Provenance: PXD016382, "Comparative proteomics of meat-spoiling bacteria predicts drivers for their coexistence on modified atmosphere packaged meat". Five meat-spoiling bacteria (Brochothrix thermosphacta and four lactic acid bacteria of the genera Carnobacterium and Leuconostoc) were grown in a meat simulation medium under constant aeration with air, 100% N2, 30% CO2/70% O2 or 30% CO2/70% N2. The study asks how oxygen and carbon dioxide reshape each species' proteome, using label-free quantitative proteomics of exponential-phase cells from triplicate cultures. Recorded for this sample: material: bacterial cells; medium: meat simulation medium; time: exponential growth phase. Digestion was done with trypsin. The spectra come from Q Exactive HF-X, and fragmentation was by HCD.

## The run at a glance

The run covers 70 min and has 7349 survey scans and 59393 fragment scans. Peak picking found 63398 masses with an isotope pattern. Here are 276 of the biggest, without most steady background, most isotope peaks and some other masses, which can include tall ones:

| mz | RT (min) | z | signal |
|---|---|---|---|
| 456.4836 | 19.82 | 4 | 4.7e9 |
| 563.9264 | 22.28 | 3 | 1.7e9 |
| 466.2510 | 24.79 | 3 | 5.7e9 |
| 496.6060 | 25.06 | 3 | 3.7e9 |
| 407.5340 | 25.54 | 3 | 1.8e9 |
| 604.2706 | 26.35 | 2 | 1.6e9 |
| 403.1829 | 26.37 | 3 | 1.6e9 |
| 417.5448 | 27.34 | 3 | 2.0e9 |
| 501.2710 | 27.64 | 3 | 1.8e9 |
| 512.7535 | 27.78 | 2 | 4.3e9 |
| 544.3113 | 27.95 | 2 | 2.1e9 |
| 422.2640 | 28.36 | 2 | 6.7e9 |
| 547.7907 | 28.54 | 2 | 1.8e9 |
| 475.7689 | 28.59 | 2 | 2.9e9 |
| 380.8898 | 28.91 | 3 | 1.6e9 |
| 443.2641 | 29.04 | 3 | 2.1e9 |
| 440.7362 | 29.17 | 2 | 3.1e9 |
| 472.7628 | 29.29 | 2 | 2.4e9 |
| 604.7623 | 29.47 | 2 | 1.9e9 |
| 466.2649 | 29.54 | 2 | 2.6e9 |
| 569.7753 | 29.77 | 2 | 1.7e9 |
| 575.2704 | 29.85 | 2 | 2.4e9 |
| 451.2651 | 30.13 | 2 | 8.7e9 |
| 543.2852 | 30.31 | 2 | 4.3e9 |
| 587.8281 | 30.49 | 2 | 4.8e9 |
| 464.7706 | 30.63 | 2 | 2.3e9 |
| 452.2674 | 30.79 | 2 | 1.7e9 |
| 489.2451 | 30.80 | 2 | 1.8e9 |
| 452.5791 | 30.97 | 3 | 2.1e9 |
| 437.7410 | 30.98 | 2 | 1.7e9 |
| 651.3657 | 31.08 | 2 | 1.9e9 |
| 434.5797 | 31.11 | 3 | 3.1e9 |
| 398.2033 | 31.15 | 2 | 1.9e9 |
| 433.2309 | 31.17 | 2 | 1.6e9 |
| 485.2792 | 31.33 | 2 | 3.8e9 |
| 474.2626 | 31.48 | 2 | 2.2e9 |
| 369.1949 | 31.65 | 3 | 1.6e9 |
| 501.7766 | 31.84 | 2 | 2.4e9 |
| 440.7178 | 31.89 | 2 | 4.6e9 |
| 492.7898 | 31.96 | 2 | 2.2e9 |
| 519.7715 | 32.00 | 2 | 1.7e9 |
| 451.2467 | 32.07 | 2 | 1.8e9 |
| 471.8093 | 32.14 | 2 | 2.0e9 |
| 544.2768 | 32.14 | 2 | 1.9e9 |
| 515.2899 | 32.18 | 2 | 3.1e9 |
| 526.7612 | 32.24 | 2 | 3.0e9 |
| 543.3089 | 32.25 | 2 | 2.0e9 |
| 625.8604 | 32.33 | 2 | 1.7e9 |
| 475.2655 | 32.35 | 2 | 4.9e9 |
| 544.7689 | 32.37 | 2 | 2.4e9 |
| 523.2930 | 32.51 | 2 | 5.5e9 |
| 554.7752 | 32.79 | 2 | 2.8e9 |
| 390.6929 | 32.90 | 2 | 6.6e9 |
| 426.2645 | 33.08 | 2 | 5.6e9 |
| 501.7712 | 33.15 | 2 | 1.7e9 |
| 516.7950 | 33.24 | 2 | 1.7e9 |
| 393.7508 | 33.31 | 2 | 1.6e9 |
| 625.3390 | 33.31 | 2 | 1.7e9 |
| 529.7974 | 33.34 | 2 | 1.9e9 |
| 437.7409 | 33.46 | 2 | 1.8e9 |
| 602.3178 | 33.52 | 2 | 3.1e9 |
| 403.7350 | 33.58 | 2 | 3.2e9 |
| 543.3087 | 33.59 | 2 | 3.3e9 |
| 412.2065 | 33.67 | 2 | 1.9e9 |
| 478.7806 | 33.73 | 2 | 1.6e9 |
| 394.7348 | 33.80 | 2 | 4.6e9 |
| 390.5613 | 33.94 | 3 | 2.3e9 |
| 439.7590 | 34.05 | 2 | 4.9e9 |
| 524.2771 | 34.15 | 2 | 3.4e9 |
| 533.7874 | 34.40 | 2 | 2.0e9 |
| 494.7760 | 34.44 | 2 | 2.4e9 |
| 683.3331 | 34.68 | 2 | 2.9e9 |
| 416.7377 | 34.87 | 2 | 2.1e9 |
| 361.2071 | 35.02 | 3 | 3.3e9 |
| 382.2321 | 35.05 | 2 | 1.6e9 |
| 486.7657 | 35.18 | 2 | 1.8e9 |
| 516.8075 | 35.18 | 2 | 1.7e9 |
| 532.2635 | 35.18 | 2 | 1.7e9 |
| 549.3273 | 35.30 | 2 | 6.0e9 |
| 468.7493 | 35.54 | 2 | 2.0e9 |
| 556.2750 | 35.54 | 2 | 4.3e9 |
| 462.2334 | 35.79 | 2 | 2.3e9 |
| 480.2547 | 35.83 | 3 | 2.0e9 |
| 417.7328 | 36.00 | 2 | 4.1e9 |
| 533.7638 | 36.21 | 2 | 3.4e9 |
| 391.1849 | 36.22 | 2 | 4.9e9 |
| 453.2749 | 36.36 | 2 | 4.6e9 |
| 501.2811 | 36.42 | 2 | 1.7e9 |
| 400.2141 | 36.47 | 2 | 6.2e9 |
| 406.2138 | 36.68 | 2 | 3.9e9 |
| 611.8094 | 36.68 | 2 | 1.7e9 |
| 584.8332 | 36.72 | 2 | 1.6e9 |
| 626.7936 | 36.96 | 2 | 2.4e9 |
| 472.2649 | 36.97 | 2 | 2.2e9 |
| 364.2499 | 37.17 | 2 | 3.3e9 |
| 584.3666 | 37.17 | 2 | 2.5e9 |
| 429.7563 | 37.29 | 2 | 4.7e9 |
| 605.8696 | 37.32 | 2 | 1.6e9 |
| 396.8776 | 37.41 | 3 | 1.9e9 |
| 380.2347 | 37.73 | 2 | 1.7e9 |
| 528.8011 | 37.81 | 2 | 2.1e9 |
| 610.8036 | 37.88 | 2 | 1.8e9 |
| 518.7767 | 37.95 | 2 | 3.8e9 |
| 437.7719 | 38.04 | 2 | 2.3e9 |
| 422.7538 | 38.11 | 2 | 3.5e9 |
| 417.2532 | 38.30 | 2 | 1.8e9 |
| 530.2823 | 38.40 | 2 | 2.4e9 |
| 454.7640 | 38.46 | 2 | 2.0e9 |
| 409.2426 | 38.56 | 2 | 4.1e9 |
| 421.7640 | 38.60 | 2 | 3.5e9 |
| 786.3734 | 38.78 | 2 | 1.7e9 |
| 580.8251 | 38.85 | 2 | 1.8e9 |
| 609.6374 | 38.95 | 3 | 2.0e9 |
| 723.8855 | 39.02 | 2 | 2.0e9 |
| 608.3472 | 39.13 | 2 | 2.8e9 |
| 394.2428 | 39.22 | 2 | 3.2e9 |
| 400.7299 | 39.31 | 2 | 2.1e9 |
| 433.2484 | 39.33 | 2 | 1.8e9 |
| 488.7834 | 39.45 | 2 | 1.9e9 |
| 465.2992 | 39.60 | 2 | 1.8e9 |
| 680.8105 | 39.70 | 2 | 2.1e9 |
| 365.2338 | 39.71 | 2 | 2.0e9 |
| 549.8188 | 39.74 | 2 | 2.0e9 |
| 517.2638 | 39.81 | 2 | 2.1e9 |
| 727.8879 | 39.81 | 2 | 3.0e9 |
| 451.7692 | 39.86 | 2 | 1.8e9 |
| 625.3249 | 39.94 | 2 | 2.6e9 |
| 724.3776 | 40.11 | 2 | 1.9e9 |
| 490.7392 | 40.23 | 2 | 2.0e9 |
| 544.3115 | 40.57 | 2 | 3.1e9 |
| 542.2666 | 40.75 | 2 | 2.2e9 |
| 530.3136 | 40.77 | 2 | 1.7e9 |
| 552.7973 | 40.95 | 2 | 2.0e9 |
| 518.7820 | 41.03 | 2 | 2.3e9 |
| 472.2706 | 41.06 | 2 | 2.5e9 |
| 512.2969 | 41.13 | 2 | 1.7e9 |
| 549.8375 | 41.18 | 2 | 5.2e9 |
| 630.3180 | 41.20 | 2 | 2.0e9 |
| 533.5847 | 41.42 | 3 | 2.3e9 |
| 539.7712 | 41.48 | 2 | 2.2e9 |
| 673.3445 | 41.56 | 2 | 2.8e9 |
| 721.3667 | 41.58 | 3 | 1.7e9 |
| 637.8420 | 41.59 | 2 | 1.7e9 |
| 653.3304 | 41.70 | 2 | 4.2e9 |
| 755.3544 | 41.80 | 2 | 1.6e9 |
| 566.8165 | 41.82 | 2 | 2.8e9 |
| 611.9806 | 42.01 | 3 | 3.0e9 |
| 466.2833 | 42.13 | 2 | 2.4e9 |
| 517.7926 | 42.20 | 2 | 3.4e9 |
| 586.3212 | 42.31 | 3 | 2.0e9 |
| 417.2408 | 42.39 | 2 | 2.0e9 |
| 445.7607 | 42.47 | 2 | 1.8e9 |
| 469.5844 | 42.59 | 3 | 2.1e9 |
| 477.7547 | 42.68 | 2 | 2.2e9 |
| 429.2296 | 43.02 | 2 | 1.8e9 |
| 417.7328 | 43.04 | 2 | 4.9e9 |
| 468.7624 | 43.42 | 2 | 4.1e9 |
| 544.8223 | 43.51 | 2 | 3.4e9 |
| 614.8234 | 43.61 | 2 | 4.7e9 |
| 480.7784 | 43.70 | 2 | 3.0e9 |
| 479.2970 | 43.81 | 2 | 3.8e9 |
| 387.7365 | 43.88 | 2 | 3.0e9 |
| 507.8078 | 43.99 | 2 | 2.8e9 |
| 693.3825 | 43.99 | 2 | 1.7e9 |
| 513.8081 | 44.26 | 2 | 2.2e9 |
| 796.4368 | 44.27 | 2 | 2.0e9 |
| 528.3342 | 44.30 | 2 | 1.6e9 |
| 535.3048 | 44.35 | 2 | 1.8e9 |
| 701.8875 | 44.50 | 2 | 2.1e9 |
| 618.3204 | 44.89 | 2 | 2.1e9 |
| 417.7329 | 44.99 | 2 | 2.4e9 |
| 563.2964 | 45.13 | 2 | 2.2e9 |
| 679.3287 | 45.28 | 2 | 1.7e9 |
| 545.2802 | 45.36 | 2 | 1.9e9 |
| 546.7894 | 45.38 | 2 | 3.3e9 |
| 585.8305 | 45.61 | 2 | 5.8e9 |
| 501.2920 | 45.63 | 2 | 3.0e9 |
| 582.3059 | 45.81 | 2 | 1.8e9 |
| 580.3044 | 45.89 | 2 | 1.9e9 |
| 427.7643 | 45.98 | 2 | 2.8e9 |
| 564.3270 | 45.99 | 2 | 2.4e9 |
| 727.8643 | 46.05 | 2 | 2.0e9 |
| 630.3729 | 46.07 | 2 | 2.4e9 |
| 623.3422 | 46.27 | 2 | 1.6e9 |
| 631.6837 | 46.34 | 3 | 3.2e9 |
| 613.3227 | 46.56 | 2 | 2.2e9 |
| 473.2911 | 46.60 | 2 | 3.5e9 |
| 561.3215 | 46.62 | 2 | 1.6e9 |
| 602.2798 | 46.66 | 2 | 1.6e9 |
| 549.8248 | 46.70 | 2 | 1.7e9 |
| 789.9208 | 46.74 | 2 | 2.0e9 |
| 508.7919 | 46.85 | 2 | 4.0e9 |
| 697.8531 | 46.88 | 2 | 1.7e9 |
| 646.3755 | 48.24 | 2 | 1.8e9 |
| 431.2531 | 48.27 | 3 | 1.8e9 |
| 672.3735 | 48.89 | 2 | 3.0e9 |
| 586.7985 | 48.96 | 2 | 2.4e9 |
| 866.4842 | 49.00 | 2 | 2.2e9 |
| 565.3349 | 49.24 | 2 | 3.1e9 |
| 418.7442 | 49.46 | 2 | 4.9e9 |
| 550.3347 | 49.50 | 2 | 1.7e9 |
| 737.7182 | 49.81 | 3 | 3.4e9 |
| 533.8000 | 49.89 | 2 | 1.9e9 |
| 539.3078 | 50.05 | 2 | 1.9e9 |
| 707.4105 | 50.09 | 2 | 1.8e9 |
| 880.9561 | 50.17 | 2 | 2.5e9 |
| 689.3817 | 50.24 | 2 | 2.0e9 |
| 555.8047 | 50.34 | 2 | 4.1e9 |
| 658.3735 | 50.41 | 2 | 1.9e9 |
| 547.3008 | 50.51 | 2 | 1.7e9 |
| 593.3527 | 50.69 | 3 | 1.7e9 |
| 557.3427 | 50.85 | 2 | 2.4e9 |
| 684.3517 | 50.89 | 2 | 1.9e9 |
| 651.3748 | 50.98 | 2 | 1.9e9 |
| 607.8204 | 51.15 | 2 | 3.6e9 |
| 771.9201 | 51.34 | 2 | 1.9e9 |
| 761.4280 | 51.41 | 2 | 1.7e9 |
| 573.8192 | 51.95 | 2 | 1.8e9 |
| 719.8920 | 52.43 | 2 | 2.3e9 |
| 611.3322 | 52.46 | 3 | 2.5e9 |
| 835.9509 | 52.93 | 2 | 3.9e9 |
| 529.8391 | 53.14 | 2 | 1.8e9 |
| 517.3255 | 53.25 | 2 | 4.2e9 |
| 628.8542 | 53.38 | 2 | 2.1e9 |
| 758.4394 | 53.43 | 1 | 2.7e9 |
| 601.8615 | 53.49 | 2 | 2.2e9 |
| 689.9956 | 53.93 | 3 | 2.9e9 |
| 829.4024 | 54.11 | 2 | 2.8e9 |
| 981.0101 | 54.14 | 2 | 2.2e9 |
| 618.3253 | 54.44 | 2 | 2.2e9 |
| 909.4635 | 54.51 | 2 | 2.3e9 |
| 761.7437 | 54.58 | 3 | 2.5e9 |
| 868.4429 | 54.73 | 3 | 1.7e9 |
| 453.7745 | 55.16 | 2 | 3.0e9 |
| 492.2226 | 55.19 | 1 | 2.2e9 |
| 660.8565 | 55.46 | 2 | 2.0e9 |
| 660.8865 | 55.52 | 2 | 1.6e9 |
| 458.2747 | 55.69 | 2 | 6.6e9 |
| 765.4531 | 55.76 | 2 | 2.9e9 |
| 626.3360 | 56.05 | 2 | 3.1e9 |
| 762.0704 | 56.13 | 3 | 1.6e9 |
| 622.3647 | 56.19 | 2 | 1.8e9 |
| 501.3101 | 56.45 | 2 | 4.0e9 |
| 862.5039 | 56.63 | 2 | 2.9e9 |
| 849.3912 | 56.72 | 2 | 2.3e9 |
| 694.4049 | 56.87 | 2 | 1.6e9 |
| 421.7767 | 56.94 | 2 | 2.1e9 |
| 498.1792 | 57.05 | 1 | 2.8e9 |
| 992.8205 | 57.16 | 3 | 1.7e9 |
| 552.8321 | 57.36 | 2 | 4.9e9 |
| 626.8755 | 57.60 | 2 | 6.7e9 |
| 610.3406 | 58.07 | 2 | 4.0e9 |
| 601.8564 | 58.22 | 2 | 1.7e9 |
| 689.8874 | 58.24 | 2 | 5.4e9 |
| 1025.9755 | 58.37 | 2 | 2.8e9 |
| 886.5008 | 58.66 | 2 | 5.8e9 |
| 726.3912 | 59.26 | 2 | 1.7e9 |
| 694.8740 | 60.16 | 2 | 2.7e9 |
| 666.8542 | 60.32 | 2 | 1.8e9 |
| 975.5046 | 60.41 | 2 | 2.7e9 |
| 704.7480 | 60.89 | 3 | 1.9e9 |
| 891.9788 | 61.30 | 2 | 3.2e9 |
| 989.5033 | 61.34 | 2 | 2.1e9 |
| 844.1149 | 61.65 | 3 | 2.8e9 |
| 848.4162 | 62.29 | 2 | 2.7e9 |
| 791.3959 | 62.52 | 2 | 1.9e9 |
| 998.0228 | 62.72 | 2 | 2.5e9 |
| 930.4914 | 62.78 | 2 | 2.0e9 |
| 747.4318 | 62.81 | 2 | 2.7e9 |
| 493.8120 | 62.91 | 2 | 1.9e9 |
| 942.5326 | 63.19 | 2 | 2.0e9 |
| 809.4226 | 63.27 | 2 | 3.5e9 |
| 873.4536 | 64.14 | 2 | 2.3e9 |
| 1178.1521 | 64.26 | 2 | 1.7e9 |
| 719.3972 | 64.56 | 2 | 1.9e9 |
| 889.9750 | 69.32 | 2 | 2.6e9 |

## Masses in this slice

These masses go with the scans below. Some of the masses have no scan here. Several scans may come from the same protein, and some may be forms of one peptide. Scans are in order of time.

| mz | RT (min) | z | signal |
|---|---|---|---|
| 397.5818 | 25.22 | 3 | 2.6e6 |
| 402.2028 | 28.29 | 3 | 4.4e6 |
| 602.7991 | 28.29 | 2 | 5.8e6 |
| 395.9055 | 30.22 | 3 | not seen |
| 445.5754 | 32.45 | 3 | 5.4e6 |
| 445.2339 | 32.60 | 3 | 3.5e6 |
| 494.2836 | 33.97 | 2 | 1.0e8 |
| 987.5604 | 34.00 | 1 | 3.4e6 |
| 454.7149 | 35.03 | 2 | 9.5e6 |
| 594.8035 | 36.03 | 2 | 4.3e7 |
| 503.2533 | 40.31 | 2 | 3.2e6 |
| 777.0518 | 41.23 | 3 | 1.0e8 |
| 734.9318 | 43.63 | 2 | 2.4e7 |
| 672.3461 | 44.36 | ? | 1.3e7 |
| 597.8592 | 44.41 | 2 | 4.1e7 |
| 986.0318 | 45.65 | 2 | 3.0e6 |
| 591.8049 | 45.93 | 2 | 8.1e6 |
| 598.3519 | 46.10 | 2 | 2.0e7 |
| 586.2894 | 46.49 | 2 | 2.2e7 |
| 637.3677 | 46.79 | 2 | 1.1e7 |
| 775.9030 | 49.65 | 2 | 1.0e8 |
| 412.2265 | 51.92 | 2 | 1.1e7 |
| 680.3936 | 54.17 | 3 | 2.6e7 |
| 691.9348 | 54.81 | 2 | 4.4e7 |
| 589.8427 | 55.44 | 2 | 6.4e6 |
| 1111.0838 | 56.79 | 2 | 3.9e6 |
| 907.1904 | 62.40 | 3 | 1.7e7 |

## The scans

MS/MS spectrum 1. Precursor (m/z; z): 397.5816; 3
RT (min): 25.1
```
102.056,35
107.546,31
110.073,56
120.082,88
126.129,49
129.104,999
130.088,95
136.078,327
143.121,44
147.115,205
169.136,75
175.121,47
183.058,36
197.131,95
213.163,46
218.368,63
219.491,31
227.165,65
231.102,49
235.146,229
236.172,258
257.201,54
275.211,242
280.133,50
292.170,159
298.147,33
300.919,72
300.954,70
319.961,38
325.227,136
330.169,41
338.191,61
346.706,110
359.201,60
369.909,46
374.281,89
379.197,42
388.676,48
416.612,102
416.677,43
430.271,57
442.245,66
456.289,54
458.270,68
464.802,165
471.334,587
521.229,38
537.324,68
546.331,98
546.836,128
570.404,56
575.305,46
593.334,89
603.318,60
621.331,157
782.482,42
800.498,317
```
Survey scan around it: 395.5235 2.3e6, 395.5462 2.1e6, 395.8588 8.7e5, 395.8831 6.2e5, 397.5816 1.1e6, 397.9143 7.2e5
Candidate: VYKTEVPVKK [very high]
Source protein: RNA methyltransferase, TrmA family (C122C_1358, A0ABM9V6X6)
Peak annotations:
y_1-H2O 129.10
y_4 471.33
imm. Y 136.08
y_7 800.50
y_4^2+ 236.17
y_2 275.21
a_2 235.15
y_1 147.12
y_8^2+ 464.80
internal YK 292.17
b_5 621.33
internal PVK 325.23
y_9^2+ M+1 546.84
y_9^2+ 546.33
internal VP 197.13
y_1-NH3 130.09
a_5 593.33
y_3 374.28
internal VP-CO 169.14
internal KTEV 458.27
y_9-H2O^2+ 537.32
b_5-H2O 603.32
y_5 570.40
y_8-NH3^2+ 456.29
y_2-H2O 257.20
internal TE 231.10
y_7-H2O 782.48
internal TEV 330.17
imm. E 102.06

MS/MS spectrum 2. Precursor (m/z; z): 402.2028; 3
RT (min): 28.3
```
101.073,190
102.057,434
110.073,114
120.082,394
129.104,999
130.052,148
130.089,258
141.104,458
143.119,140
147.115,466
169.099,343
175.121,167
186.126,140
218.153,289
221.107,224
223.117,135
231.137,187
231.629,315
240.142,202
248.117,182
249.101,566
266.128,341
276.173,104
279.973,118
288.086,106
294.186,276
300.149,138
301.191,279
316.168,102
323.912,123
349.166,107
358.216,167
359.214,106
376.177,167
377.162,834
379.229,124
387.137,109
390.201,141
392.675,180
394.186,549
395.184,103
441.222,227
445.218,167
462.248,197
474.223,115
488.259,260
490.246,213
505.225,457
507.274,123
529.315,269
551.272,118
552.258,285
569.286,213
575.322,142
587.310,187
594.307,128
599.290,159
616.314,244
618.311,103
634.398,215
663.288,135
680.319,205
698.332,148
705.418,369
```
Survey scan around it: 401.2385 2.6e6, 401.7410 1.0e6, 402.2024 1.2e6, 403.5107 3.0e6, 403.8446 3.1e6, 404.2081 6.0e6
Candidate: QHQIEQM(ox)FK [very high]
Source protein: RNA methyltransferase, TrmA family (C122C_1358, A0ABM9V6X6)
Peak annotations:
y_1-H2O 129.10
b_3-NH3 377.16
b_2-NH3 249.10
b_3 394.19
y_1 147.12
imm. E 102.06
imm. F 120.08
b_2 266.13
y_4-NH3 552.26
y_2 294.19
y_1-NH3 130.09
y_3 441.22
y_4 569.29
b_4-NH3 490.25
y_5-H2O 680.32
a_1 101.07
b_2-H2O 248.12
b_3-H2O 376.18
y_5 698.33
b_4 507.27
y_4-H2O 551.27
imm. H 110.07
y_2-H2O 276.17
b_5-H2O 618.31

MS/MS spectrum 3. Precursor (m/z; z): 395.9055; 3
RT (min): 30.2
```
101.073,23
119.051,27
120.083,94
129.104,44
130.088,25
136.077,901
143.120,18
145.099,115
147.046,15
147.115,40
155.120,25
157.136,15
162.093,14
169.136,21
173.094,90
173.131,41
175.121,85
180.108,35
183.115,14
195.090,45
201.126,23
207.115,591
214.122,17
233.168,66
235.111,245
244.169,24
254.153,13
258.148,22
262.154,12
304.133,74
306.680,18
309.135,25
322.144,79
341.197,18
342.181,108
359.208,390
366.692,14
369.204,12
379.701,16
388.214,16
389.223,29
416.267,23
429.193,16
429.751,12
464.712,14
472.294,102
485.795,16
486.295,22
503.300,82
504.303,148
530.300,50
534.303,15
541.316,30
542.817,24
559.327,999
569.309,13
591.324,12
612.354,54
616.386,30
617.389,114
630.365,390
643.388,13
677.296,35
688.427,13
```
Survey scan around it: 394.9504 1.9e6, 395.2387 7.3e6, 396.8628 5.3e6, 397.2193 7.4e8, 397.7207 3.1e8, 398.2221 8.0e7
Candidate: not identified

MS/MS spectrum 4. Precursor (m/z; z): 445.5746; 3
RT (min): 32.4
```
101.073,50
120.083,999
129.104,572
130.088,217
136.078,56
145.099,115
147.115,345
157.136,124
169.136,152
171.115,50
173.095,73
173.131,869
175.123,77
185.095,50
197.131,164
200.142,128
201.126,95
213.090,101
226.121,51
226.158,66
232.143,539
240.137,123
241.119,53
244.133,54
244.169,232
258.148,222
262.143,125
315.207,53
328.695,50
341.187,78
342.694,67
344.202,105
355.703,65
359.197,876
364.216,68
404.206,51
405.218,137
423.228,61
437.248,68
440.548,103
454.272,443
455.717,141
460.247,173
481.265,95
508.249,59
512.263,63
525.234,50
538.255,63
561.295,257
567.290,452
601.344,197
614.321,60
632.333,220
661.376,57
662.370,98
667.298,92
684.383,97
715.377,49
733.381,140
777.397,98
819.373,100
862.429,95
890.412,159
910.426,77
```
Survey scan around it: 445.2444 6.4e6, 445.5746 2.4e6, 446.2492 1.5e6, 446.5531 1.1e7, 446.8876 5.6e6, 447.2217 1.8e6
Candidate: SLGDTYRPEAPK picked at isotope +1 [high]
Source protein: ATP-dependent helicase/deoxyribonuclease subunit B (rexB, A0ABM9V229)
Peak annotations:
a_2 173.13
y_1-H2O 129.10
y_10^2+ 567.29
y_1 147.12
y_2 244.17
b_3 258.15
y_1-NH3 130.09
b_3-H2O 240.14
b_2 201.13
y_8^2+ 481.27
y_2-H2O 226.16
imm. Y 136.08
y_3 315.21

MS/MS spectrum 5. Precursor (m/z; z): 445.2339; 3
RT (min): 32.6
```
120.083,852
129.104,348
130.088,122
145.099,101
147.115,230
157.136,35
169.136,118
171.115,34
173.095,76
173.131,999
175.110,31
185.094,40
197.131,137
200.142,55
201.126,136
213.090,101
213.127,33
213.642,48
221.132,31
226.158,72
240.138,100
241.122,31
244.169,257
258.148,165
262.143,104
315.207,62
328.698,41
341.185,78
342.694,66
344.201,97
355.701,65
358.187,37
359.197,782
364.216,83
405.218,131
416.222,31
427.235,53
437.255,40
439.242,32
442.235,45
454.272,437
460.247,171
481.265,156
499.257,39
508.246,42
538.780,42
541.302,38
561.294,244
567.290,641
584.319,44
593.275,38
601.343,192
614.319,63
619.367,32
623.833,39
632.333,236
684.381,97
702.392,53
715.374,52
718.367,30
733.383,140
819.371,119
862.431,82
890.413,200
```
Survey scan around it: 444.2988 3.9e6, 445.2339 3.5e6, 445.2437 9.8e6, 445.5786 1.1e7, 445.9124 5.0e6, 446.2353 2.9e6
Candidate: SLGDTYRPEAPK [very high]
Source protein: ATP-dependent helicase/deoxyribonuclease subunit B (rexB, A0ABM9V229)
Peak annotations:
a_2 173.13
y_10^2+ 567.29
y_1-H2O 129.10
y_2 244.17
y_1 147.12
b_3 258.15
y_8^2+ 481.27
b_2 201.13
y_1-NH3 130.09
b_3-H2O 240.14
y_2-H2O 226.16
y_3 315.21
y_9^2+ 538.78
y_11^2+ 623.83
y_5 541.30
y_11^3+ 416.22

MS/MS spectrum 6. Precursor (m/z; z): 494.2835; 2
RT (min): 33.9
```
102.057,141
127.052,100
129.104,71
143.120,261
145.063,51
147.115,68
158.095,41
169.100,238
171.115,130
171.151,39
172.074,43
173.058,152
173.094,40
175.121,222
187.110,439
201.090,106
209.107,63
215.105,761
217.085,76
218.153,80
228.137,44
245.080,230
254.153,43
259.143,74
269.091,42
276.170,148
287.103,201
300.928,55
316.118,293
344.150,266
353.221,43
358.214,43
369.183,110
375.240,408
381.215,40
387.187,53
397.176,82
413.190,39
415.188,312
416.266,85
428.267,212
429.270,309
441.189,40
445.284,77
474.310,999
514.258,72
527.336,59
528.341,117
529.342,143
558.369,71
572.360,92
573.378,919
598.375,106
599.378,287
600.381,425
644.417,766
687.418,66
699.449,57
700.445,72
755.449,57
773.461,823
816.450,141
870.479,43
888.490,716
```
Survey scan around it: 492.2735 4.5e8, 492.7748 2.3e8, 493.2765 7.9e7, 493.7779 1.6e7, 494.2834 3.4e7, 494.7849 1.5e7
Candidate: VDEAVVVTR [very high]
Source protein: RNA methyltransferase, TrmA family (C122C_1358, A0ABM9V6X6)
Peak annotations:
y_4 474.31
y_5 573.38
y_7 773.46
y_6 644.42
b_2 215.11
y_8 888.49
a_2 187.11
y_3 375.24
b_4 415.19
internal DEA 316.12
b_3 344.15
internal AV-CO 143.12
internal DE 245.08
y_1 175.12
y_2 276.17
imm. E 102.06
internal AV 171.12
internal EA 201.09
b_4-H2O 397.18
internal DE-CO 217.09
y_2-NH3 259.14
b_5 514.26
y_7-H2O 755.45
y_8-H2O 870.48
y_3-NH3 358.21
y_1-NH3 158.10
internal EA-CO 173.09

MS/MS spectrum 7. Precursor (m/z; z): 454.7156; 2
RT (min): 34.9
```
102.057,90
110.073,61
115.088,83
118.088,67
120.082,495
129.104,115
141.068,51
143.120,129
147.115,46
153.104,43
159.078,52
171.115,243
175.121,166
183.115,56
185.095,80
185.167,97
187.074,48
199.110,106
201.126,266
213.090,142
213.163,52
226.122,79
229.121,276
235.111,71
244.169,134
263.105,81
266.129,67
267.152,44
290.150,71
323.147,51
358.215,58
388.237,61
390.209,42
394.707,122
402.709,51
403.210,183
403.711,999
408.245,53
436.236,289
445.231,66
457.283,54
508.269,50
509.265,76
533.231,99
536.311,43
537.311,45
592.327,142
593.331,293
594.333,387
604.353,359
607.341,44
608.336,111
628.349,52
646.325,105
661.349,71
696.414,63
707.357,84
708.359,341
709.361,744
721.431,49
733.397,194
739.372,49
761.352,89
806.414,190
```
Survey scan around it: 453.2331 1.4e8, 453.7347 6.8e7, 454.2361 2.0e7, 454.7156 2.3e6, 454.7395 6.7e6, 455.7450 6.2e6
Candidate: FDIQDDR [high]
Source protein: ATP-dependent helicase/deoxyribonuclease subunit B (rexB, A0ABM9V229)
Peak annotations:
imm. F 120.08
y_1 175.12
y_5 646.33
y_6 761.35
b_2 263.11
y_2 290.15
a_2 235.11

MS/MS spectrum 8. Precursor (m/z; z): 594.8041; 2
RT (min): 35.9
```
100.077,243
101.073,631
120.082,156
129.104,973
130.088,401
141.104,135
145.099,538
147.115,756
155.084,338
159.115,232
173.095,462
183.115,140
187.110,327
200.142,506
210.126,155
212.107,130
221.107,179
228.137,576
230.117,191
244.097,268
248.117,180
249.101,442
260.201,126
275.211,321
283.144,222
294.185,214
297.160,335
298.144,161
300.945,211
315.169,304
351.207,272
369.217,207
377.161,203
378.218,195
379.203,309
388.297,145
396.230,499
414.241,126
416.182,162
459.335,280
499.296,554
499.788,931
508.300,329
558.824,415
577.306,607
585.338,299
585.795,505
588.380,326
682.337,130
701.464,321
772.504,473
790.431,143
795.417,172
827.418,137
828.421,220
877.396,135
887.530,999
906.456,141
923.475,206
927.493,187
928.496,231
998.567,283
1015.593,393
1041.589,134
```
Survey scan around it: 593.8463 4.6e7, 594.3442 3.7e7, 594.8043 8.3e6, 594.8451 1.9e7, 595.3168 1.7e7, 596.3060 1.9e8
Candidate: QHQIEQMFK [very high]
Source protein: RNA methyltransferase, TrmA family (C122C_1358, A0ABM9V6X6)
Peak annotations:
y_1 147.12
a_1 101.07
precursor-H2O^2+ 585.80
b_2-NH3 249.10
y_1-NH3 130.09
y_2 294.19
y_7 923.48
b_3-NH3 377.16
b_2-H2O 248.12
y_6 795.42
imm. F 120.08
y_7-NH3 906.46
b_7-H2O 877.40

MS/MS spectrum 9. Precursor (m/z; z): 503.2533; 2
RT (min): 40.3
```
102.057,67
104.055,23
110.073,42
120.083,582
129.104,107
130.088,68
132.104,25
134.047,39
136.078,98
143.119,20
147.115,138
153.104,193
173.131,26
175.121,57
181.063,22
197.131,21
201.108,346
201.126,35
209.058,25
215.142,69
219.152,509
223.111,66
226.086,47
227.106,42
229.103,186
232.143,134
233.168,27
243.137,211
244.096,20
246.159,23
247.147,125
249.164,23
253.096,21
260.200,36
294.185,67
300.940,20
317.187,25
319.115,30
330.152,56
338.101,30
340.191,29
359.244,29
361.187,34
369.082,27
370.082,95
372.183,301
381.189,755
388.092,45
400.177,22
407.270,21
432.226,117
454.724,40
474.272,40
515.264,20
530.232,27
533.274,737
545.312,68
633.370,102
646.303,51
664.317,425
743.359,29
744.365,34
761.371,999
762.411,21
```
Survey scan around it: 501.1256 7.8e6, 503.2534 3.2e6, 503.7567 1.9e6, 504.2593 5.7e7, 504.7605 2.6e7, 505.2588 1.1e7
Candidate: ENEPEIFK [high]
Source protein: Xylulose kinase (xylB, A0ABP2BAP2)
Peak annotations:
imm. F 120.08
y_1 147.12
y_1-H2O 129.10
y_5 633.37
y_1-NH3 130.09
a_1 102.06
y_2 294.19
b_2-H2O 226.09
y_5^2+ 317.19
y_6 762.41
y_3 407.27
b_2 244.10

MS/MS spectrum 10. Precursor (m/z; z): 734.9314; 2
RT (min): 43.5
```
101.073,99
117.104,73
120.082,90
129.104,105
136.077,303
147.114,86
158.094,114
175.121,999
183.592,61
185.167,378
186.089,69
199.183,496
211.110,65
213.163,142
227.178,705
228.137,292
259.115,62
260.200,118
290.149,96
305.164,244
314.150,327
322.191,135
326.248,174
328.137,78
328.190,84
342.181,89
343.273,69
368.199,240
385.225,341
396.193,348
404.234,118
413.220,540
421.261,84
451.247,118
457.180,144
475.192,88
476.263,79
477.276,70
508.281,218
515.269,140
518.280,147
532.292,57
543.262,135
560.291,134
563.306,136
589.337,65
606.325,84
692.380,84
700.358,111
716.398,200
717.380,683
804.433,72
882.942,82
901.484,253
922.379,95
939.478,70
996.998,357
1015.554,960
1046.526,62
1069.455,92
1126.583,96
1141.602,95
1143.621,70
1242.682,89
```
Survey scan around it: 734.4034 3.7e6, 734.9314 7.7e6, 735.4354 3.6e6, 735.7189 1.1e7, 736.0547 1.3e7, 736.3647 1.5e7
Candidate: LIVQPALQEAGTTK [high]
Source protein: ATP-dependent helicase/deoxyribonuclease subunit B (rexB, A0ABM9V229)
Peak annotations:
y_10 1015.55
b_2 227.18
a_2 199.18
y_9-NH3 901.48
y_10^2+ 508.28
b_3 326.25
y_11-H2O^2+ 563.31
y_9-NH3^2+ 451.25
y_1-H2O 129.10
imm. Q 101.07
y_11-NH3 1126.58
y_12 1242.68
y_1 147.11
y_6 606.33
y_5 477.28
y_11 1143.62
Likely interfering peptide: LVDLTDRAEQYPSQLSGGQK, charge 3, m/z 735.72; its peaks: b_2 213.16, b_3 328.19, y_6 589.34, y_8 804.43, b_10 1141.60

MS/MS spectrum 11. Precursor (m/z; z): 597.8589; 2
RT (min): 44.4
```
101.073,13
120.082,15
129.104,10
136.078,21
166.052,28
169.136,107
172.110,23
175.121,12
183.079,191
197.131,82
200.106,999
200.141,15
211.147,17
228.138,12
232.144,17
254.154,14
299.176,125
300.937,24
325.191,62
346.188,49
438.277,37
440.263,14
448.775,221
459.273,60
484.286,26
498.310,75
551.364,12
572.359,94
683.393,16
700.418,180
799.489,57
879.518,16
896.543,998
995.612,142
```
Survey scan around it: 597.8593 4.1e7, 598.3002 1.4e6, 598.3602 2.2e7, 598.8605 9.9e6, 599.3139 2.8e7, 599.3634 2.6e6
Candidate: AQVPVQLINGR [very high]
Source protein: RNA methyltransferase, TrmA family (C122C_1358, A0ABM9V6X6)
Peak annotations:
b_2 200.11
y_8 896.54
y_8^2+ 448.78
b_2-NH3 183.08
y_6 700.42
y_9 995.61
b_3 299.18
internal VP-CO 169.14
y_5 572.36
internal VP 197.13
y_9^2+ 498.31
internal QVP 325.19
y_4 459.27
y_7 799.49
y_3 346.19
internal PVQL 438.28
a_2 172.11
y_2 232.14
y_8-NH3 879.52
y_6-NH3 683.39
internal QV-CO 200.14
y_8-NH3^2+ 440.26
imm. Q 101.07
internal QV 228.14
y_1 175.12
internal PVQLI 551.36

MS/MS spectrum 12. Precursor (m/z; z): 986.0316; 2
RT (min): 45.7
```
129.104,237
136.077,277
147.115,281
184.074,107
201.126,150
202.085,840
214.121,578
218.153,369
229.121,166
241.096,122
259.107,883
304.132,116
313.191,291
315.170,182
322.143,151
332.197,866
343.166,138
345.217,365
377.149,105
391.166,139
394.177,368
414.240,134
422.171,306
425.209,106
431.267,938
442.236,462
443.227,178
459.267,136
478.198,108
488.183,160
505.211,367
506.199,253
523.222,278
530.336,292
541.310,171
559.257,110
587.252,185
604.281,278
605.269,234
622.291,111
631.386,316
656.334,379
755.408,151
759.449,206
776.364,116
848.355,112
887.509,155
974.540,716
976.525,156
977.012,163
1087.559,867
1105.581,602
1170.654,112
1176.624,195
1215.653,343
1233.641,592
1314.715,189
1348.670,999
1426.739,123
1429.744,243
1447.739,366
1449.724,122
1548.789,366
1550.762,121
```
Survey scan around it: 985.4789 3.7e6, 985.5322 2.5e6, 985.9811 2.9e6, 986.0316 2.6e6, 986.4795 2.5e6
Candidate: VNVEVDVKPTLGMENPTK picked at isotope +1 [very high]
Source protein: RNA methyltransferase, TrmA family (C122C_1358, A0ABM9V6X6)
Peak annotations:
y_10 1087.56
b_2 214.12
b_4 442.24
b_6 656.33
y_3 345.22
y_11 1215.65
b_3 313.19
y_1 147.12
y_13 1429.74
y_1-H2O 129.10
y_12 1314.72
b_5 541.31
precursor-NH3^2+ 977.01
precursor-H2O^2+ 976.53
b_7 755.41
internal NVE 343.17
y_4 459.27
a_4 414.24
y_7 776.36
b_4-NH3 425.21

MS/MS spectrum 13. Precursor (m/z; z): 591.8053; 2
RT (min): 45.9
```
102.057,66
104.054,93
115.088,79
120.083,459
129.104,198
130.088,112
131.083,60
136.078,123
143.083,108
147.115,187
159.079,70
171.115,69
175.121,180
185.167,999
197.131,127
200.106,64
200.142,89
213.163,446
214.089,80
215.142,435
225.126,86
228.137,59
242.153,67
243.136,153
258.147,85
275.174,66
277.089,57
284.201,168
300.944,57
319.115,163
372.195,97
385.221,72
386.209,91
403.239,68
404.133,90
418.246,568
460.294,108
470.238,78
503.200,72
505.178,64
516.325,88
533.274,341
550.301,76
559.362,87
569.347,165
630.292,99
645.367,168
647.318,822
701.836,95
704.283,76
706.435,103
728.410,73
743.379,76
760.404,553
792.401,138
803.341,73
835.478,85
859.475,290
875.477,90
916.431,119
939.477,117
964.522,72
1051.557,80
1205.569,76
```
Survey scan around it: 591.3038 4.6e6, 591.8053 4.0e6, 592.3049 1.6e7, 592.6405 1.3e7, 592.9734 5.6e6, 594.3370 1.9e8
Candidate: MSEEFVAITR [high] / ELFM(ox)ELQQK picked at isotope +1 [very low]
More than one peptide fits the precursor and some of the fragments.
Source protein: Xylulose kinase (xylB, A0ABP2BAP2)
Peak annotations for the leading candidate:
y_7^2+ 418.25
imm. F 120.08
y_1 175.12
y_4 460.29
y_6 706.44
imm. M 104.05
y_5 559.36
y_7 835.48
y_9 1051.56
y_8 964.52
imm. E 102.06

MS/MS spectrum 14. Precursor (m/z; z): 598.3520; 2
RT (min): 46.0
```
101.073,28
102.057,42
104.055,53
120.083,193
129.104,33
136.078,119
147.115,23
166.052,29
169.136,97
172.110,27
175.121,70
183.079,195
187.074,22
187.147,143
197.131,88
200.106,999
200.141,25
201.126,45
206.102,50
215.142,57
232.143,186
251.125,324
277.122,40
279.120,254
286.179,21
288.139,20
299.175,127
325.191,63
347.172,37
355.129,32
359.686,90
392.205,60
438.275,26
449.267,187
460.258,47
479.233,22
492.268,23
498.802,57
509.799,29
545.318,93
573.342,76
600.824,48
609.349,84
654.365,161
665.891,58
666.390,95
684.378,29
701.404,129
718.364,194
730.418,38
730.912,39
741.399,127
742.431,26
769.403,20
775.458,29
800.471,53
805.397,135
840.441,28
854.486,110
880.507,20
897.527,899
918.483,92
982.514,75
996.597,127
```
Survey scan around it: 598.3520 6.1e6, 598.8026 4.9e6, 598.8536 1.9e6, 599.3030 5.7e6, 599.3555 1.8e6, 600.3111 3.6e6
Compared with scan 11, the neutral mass is about 0.99 Da heavier. Recurring here: that scan's b_2, b_3, y_1 and y_2. Moved by the same mass: scan 11's y_3 to 347.17, y_4 to 460.26, y_5 to 573.34, y_6 to 701.40, y_7 to 800.47.
Candidate: AQVPVQLIN(deam)GR [very high]
Source protein: RNA methyltransferase, TrmA family (C122C_1358, A0ABM9V6X6)
Peak annotations:
b_2 200.11
y_8 897.53
b_2-NH3 183.08
y_8^2+ 449.27
y_2 232.14
y_6 701.40
b_3 299.18
y_9 996.60
internal VP-CO 169.14
internal PVQLIN(deam) 666.39
internal VP 197.13
y_5 573.34
y_1 175.12
internal QVP 325.19
y_9^2+ 498.80
y_7 800.47
y_4 460.26
y_3 347.17
y_6-NH3 684.38
imm. Q 101.07
a_2 172.11
internal PVQL 438.28
y_8-NH3 880.51

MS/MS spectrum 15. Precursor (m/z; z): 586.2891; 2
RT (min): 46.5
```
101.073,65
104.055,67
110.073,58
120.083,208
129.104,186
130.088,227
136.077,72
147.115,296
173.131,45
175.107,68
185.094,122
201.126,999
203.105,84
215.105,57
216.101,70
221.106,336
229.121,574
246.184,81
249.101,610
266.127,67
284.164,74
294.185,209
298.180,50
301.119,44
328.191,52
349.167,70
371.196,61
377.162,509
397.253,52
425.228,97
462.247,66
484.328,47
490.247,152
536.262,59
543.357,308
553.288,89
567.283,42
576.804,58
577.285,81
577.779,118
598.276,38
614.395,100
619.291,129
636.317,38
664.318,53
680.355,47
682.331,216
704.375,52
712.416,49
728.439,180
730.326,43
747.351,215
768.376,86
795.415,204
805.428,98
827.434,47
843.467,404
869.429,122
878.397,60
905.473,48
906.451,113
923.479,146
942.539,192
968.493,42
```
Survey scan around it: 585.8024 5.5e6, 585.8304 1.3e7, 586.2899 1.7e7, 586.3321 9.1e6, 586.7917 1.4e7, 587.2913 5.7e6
Compared with scan 8, the neutral mass is about 17.03 Da lighter. Recurring here: scan 8's y_1, y_2, y_6 and y_7.
Candidate: (pyro)-QHQIEQMFK [very high]
Source protein: RNA methyltransferase, TrmA family (C122C_1358, A0ABM9V6X6)
Peak annotations:
b_2 249.10
b_3 377.16
a_2 221.11
y_1 147.12
y_1-NH3 130.09
y_5 682.33
b_6 747.35
y_2 294.19
imm. F 120.08
y_6 795.42
y_1-H2O 129.10
b_4 490.25
y_7 923.48
b_5 619.29
precursor-NH3^2+ 577.78
y_7-NH3 906.45
y_3 425.23
y_4 553.29
precursor-H2O^2+ 577.29
a_3 349.17
imm. M 104.06
internal HQ 266.13
imm. Q 101.07
internal QIE 371.20
b_7 878.40
y_4-NH3 536.26
imm. H 110.07
y_5-H2O 664.32
y_7-H2O 905.47
b_6-NH3 730.33
Likely interfering peptide: DLVDNAPSIVK, charge 2, m/z 585.83; its peaks: b_2 229.12, y_2 246.18, b_3 328.19, y_5 543.36, y_6 614.40, y_7 728.44, y_8 843.47, y_9 942.54

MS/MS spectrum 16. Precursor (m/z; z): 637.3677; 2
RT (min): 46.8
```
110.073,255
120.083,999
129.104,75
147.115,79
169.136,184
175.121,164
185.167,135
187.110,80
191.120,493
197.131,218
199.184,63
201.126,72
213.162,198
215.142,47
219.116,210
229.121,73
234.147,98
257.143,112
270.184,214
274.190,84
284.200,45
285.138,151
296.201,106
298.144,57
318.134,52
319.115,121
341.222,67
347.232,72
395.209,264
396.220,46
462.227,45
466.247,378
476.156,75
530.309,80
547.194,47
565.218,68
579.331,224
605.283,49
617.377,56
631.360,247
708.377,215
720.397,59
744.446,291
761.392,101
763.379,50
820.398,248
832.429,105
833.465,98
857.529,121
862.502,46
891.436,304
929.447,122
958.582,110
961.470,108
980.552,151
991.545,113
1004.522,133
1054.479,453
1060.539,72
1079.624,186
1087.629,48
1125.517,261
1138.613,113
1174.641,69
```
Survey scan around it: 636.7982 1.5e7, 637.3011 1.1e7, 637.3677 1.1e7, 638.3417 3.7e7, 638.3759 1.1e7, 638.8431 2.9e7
Candidate: VSETLLTNLQR [high]
Source protein: ATP-dependent helicase/deoxyribonuclease subunit B (rexB, A0ABM9V229)
Peak annotations:
y_6 744.45
y_5 631.36
y_1 175.12
y_7 857.53
y_8 958.58
b_2 187.11
y_4 530.31
b_3-H2O 298.14
y_9 1087.63
Likely interfering peptide: HFESSLLDLSK, charge 2, m/z 638.34; its peaks: y_1 147.12, y_2 234.15, b_2 285.14, y_3 347.23, y_8 862.50, b_8 929.45, y_9 991.55, y_10 1138.61

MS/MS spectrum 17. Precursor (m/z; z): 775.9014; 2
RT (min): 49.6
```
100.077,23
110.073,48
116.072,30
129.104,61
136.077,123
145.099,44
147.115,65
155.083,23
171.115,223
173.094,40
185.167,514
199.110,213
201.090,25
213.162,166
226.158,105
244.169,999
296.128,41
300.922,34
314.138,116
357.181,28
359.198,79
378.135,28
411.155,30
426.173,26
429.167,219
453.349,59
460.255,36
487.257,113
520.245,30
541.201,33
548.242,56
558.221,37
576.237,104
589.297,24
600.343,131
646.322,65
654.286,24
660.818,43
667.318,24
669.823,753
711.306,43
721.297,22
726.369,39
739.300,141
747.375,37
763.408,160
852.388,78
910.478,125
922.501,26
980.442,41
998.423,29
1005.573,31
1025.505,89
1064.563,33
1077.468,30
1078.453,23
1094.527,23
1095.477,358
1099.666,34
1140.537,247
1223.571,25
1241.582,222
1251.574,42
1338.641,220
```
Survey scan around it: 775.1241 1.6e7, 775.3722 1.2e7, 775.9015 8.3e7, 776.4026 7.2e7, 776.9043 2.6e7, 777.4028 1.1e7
Candidate: LVPTDDFYIQDPK [very high]
Source protein: RNA methyltransferase, TrmA family (C122C_1358, A0ABM9V6X6)
Peak annotations:
y_2 244.17
y_11^2+ 669.82
a_2 185.17
y_9 1140.54
internal PT-CO 171.12
y_10 1241.58
y_11 1338.64
internal PTDD 429.17
internal PT 199.11
b_2 213.16
y_6 763.41
internal PTDDFY 739.30
y_5 600.34
y_7 910.48
imm. Y 136.08
internal PTD 314.14
y_4 487.26
y_2-H2O 226.16
internal PTDDF 576.24
y_8 1025.51
y_3 359.20
y_1 147.12
y_1-H2O 129.10
y_11-H2O^2+ 660.82
internal PTD-H2O 296.13
internal DDFY 541.20
internal YIQD 520.25
internal IQD 357.18
internal DDF 378.14
internal DFY 426.17
y_10-H2O 1223.57

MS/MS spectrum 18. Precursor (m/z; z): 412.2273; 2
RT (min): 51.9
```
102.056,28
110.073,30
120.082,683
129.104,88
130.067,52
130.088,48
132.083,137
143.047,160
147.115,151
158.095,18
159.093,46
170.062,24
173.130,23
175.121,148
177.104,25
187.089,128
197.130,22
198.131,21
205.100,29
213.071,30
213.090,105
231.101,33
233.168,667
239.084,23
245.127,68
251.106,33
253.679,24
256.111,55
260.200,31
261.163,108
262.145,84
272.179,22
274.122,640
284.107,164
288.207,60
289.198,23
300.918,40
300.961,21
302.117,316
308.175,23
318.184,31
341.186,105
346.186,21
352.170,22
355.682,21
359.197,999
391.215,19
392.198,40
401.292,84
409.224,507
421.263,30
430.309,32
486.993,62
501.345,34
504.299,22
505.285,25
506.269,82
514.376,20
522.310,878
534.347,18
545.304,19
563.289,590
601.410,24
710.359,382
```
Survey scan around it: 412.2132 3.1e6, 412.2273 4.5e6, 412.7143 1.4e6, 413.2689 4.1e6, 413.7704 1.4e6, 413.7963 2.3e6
Candidate: LFGFPDK [very high]
Source protein: ATP-dependent helicase/deoxyribonuclease subunit B (rexB, A0ABM9V229)
Peak annotations:
y_3 359.20
imm. F 120.08
a_2 233.17
y_5 563.29
y_6 710.36
y_1 147.12
b_2 261.16
internal PD 213.09
y_3-H2O 341.19
y_1-H2O 129.10
y_2 262.15
y_4 506.27
y_1-NH3 130.09
b_3 318.18
internal FG 205.10
internal FG-CO 177.10
internal FGF 352.17
y_6^2+ 355.68
Likely interfering peptide: GLHLLAEAGLIK, charge 3, m/z 412.26; its peaks: y_2 260.20, b_3 308.18, b_4 421.26, y_4 430.31, y_5 501.35, b_5 534.35

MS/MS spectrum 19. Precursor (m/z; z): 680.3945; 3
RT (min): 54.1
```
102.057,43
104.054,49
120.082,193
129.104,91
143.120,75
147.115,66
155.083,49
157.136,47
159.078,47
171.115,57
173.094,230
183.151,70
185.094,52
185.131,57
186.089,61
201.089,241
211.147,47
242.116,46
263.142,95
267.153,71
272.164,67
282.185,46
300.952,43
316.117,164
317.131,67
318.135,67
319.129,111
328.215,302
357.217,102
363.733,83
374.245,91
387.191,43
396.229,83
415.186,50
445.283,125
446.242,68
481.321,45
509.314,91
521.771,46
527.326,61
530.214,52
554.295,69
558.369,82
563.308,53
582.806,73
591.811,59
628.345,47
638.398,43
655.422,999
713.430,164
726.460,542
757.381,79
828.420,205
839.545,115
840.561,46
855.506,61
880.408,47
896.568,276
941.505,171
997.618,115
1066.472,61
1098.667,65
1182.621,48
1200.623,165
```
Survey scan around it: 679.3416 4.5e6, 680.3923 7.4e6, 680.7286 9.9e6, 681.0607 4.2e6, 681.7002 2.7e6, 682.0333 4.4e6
Candidate: AEDVDKVAITTGIAPLANLK [very high]
Source protein: RNA methyltransferase, TrmA family (C122C_1358, A0ABM9V6X6)
Peak annotations:
y_6 655.42
y_7 726.46
y_6^2+ 328.22
y_9 896.57
b_2 201.09
a_2 173.09
b_8 828.42
b_9 941.51
b_12 1200.62
b_3 316.12
y_4 445.28
y_8 839.55
y_10 997.62
y_3-NH3 357.22
y_1-H2O 129.10
y_3 374.25
internal PLANL 509.31
internal PLAN 396.23
y_7^2+ 363.73
y_5 558.37
b_7 757.38
internal VA-CO 143.12
internal PL-CO 183.15
internal TGI 272.16
y_1 147.12
y_11 1098.67
internal AN 186.09
b_12-H2O^2+ 591.81
internal VA 171.12
internal AI 185.13
b_5 530.21
b_4 415.19
b_12-H2O 1182.62
internal TG 159.08
internal PL 211.15
internal AI-CO 157.14
internal IAP 282.19
y_6-NH3 638.40
imm. E 102.06
a_4 387.19

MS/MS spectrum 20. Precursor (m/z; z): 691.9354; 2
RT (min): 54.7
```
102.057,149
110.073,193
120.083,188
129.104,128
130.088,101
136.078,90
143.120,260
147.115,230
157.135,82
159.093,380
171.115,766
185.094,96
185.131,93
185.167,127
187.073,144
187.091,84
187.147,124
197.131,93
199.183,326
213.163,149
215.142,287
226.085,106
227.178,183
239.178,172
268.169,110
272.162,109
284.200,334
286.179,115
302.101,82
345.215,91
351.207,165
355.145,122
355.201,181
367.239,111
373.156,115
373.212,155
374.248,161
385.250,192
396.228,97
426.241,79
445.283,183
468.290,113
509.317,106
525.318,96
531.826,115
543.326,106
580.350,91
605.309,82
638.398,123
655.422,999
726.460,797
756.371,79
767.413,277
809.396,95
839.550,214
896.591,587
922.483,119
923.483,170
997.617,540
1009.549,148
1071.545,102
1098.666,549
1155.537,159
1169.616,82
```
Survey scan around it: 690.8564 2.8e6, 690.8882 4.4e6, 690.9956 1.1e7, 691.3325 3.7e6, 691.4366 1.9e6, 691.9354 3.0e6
Candidate: VAITTGIAPLANLK picked at isotope +1 [very high]
Source protein: RNA methyltransferase, TrmA family (C122C_1358, A0ABM9V6X6)
Peak annotations:
y_6 655.42
y_7 726.46
b_2 171.12
y_11 1098.67
y_10 997.62
b_3 284.20
internal IT 215.14
a_2 143.12
y_1 147.12
y_8 839.55
b_4 385.25
y_4 445.28
y_3 374.25
internal ITTG 373.21
y_1-H2O 129.10
internal IT-CO 187.15
b_7-H2O 638.40
internal AIT 286.18
b_5-H2O 468.29
b_4-H2O 367.24
internal AIT-H2O 268.17
internal TGI 272.16
b_6 543.33
internal PLANL 509.32
y_1-NH3 130.09
internal PLAN 396.23
internal IT-H2O 197.13
internal AI 185.13
internal AI-CO 157.14

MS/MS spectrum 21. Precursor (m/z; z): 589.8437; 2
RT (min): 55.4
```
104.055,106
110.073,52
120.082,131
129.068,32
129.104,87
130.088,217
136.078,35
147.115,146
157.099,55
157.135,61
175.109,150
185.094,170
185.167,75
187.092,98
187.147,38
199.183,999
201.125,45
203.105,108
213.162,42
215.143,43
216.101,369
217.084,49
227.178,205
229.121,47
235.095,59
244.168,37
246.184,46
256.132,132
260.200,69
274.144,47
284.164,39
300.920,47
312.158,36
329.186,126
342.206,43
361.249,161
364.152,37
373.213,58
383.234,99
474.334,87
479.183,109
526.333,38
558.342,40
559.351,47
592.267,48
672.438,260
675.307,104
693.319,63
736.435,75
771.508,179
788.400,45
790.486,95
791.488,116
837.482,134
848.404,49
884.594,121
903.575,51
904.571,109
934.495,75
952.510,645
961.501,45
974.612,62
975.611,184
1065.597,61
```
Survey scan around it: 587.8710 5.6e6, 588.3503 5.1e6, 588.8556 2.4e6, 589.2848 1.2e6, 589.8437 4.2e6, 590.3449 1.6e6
Candidate: LIDTFDITIK [very high]
Source protein: ATP-dependent helicase/deoxyribonuclease subunit B (rexB, A0ABM9V229)
Peak annotations:
a_2 199.18
y_8 952.51
y_1-NH3 130.09
b_2 227.18
y_3 361.25
y_1 147.12
y_7 837.48
imm. F 120.08
internal DTFD 479.18
y_1-H2O 129.10
y_4 474.33
y_8-H2O 934.50
y_6 736.44
y_2 260.20
y_9 1065.60
internal DT 217.08
internal ID 229.12
internal ID-CO 201.13
b_3 342.21
internal IT 215.14
internal IT-CO 187.15
internal DTF 364.15

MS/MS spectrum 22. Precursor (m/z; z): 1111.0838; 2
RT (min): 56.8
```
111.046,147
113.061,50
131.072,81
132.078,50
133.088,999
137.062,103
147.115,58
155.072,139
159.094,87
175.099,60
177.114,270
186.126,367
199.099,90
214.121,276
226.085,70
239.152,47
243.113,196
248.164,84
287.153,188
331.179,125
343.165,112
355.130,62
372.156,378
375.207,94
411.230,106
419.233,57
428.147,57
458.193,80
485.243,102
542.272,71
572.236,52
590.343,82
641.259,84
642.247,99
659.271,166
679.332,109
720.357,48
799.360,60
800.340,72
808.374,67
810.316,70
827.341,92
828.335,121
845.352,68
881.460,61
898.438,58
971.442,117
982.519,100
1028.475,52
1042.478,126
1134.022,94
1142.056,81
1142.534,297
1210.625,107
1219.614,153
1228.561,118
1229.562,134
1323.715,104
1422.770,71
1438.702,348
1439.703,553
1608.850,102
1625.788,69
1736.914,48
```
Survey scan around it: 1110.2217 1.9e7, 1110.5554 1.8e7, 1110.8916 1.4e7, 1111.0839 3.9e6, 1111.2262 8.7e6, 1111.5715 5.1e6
Candidate: NQEIQGEVIDITYQGMGVVK [high]
Source protein: RNA methyltransferase, TrmA family (C122C_1358, A0ABM9V6X6)
Peak annotations:
b_3 372.16
b_2 243.11
y_11 1210.63
y_12 1323.72
b_4 485.24
y_15 1608.85
y_9 982.52
y_6 590.34
y_13 1422.77
b_2-NH3 226.09
b_3-NH3 355.13
y_8 881.46
b_7 799.36
y_1 147.12
b_8 898.44
y_16 1736.91

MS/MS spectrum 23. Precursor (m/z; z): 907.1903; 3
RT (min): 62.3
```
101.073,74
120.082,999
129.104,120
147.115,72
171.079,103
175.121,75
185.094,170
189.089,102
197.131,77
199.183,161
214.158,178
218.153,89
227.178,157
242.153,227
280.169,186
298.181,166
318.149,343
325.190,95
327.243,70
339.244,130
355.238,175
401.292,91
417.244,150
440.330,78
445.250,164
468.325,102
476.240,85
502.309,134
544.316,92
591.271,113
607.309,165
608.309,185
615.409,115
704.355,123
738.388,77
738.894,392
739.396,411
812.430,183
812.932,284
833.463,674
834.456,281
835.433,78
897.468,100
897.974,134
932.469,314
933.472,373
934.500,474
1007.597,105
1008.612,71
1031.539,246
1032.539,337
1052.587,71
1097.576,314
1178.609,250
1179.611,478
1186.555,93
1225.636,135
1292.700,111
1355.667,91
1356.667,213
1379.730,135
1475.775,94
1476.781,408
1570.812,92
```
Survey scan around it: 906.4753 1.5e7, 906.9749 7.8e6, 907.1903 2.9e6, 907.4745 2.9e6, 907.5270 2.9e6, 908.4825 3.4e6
Candidate: ILAGLFPLKPTAASLQYTPYGDILR picked at isotope +1 [high]
Source protein: ATP-dependent helicase/deoxyribonuclease subunit B (rexB, A0ABM9V229)
Peak annotations:
imm. F 120.08
y_7 833.46
internal PYG 318.15
y_9 1097.58
internal LAG 242.15
b_4 355.24
a_2 199.18
b_2 227.18
y_10 1225.64
internal PLK 339.24
b_5 468.33
y_3 401.29
a_5 440.33
y_1 175.12
imm. Q 101.07
y_19^2+ 1052.59
a_4 327.24

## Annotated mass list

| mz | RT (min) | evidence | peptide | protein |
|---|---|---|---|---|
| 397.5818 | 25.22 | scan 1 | VYKTEVPVKK | RNA methyltransferase, TrmA family (A0ABM9V6X6) |
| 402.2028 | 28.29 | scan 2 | QHQIEQM(ox)FK | RNA methyltransferase, TrmA family (A0ABM9V6X6) |
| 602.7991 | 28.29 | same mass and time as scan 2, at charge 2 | QHQIEQM(ox)FK | RNA methyltransferase, TrmA family (A0ABM9V6X6) |
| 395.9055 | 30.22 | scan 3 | unassigned | - |
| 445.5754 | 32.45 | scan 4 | SLGDTYRPEAPK picked at isotope +1 | rexB |
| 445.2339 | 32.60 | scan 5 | SLGDTYRPEAPK | rexB |
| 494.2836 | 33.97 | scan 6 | VDEAVVVTR | RNA methyltransferase, TrmA family (A0ABM9V6X6) |
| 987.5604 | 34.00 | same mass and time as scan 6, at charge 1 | VDEAVVVTR | RNA methyltransferase, TrmA family (A0ABM9V6X6) |
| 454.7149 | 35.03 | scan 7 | FDIQDDR | rexB |
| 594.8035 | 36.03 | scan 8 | QHQIEQMFK | RNA methyltransferase, TrmA family (A0ABM9V6X6) |
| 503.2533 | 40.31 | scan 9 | ENEPEIFK | xylB |
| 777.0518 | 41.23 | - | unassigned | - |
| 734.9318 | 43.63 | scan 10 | LIVQPALQEAGTTK | rexB |
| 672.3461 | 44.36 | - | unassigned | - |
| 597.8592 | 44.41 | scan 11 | AQVPVQLINGR | RNA methyltransferase, TrmA family (A0ABM9V6X6) |
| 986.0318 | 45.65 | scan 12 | VNVEVDVKPTLGMENPTK picked at isotope +1 | RNA methyltransferase, TrmA family (A0ABM9V6X6) |
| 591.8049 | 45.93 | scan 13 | MSEEFVAITR | xylB |
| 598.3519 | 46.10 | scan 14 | AQVPVQLIN(deam)GR | RNA methyltransferase, TrmA family (A0ABM9V6X6) |
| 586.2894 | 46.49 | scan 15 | (pyro)-QHQIEQMFK | RNA methyltransferase, TrmA family (A0ABM9V6X6) |
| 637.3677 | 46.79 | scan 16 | VSETLLTNLQR | rexB |
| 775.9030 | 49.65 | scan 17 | LVPTDDFYIQDPK | RNA methyltransferase, TrmA family (A0ABM9V6X6) |
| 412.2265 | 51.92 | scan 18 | LFGFPDK | rexB |
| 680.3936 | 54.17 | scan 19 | AEDVDKVAITTGIAPLANLK | RNA methyltransferase, TrmA family (A0ABM9V6X6) |
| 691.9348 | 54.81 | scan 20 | VAITTGIAPLANLK picked at isotope +1 | RNA methyltransferase, TrmA family (A0ABM9V6X6) |
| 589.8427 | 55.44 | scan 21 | LIDTFDITIK | rexB |
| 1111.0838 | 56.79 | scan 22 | NQEIQGEVIDITYQGMGVVK | RNA methyltransferase, TrmA family (A0ABM9V6X6) |
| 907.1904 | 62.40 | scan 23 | ILAGLFPLKPTAASLQYTPYGDILR picked at isotope +1 | rexB |

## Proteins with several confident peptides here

- Scans 1, 2, 6, 8, 11, 12, 14, 15, 17, 19, 20 and 22: 9 peptides of RNA methyltransferase, TrmA family (C122C_1358, A0ABM9V6X6). These scans cover residues 7-36, 80-99, 108-116, 118-135, 140-150 and 163-184 of its 464 residues.
- Scans 4, 5, 7, 10, 16, 18, 21 and 23: 7 peptides of ATP-dependent helicase/deoxyribonuclease subunit B (rexB, A0ABM9V229). These scans cover residues 645-658, 709-718, 906-916, 931-937, 961-967, 1118-1142 and 1146-1157 of its 1178 residues.
- Scans 9 and 13: 2 peptides of Xylulose kinase (xylB, A0ABP2BAP2). These scans cover residues 117-126 and 143-150 of its 503 residues.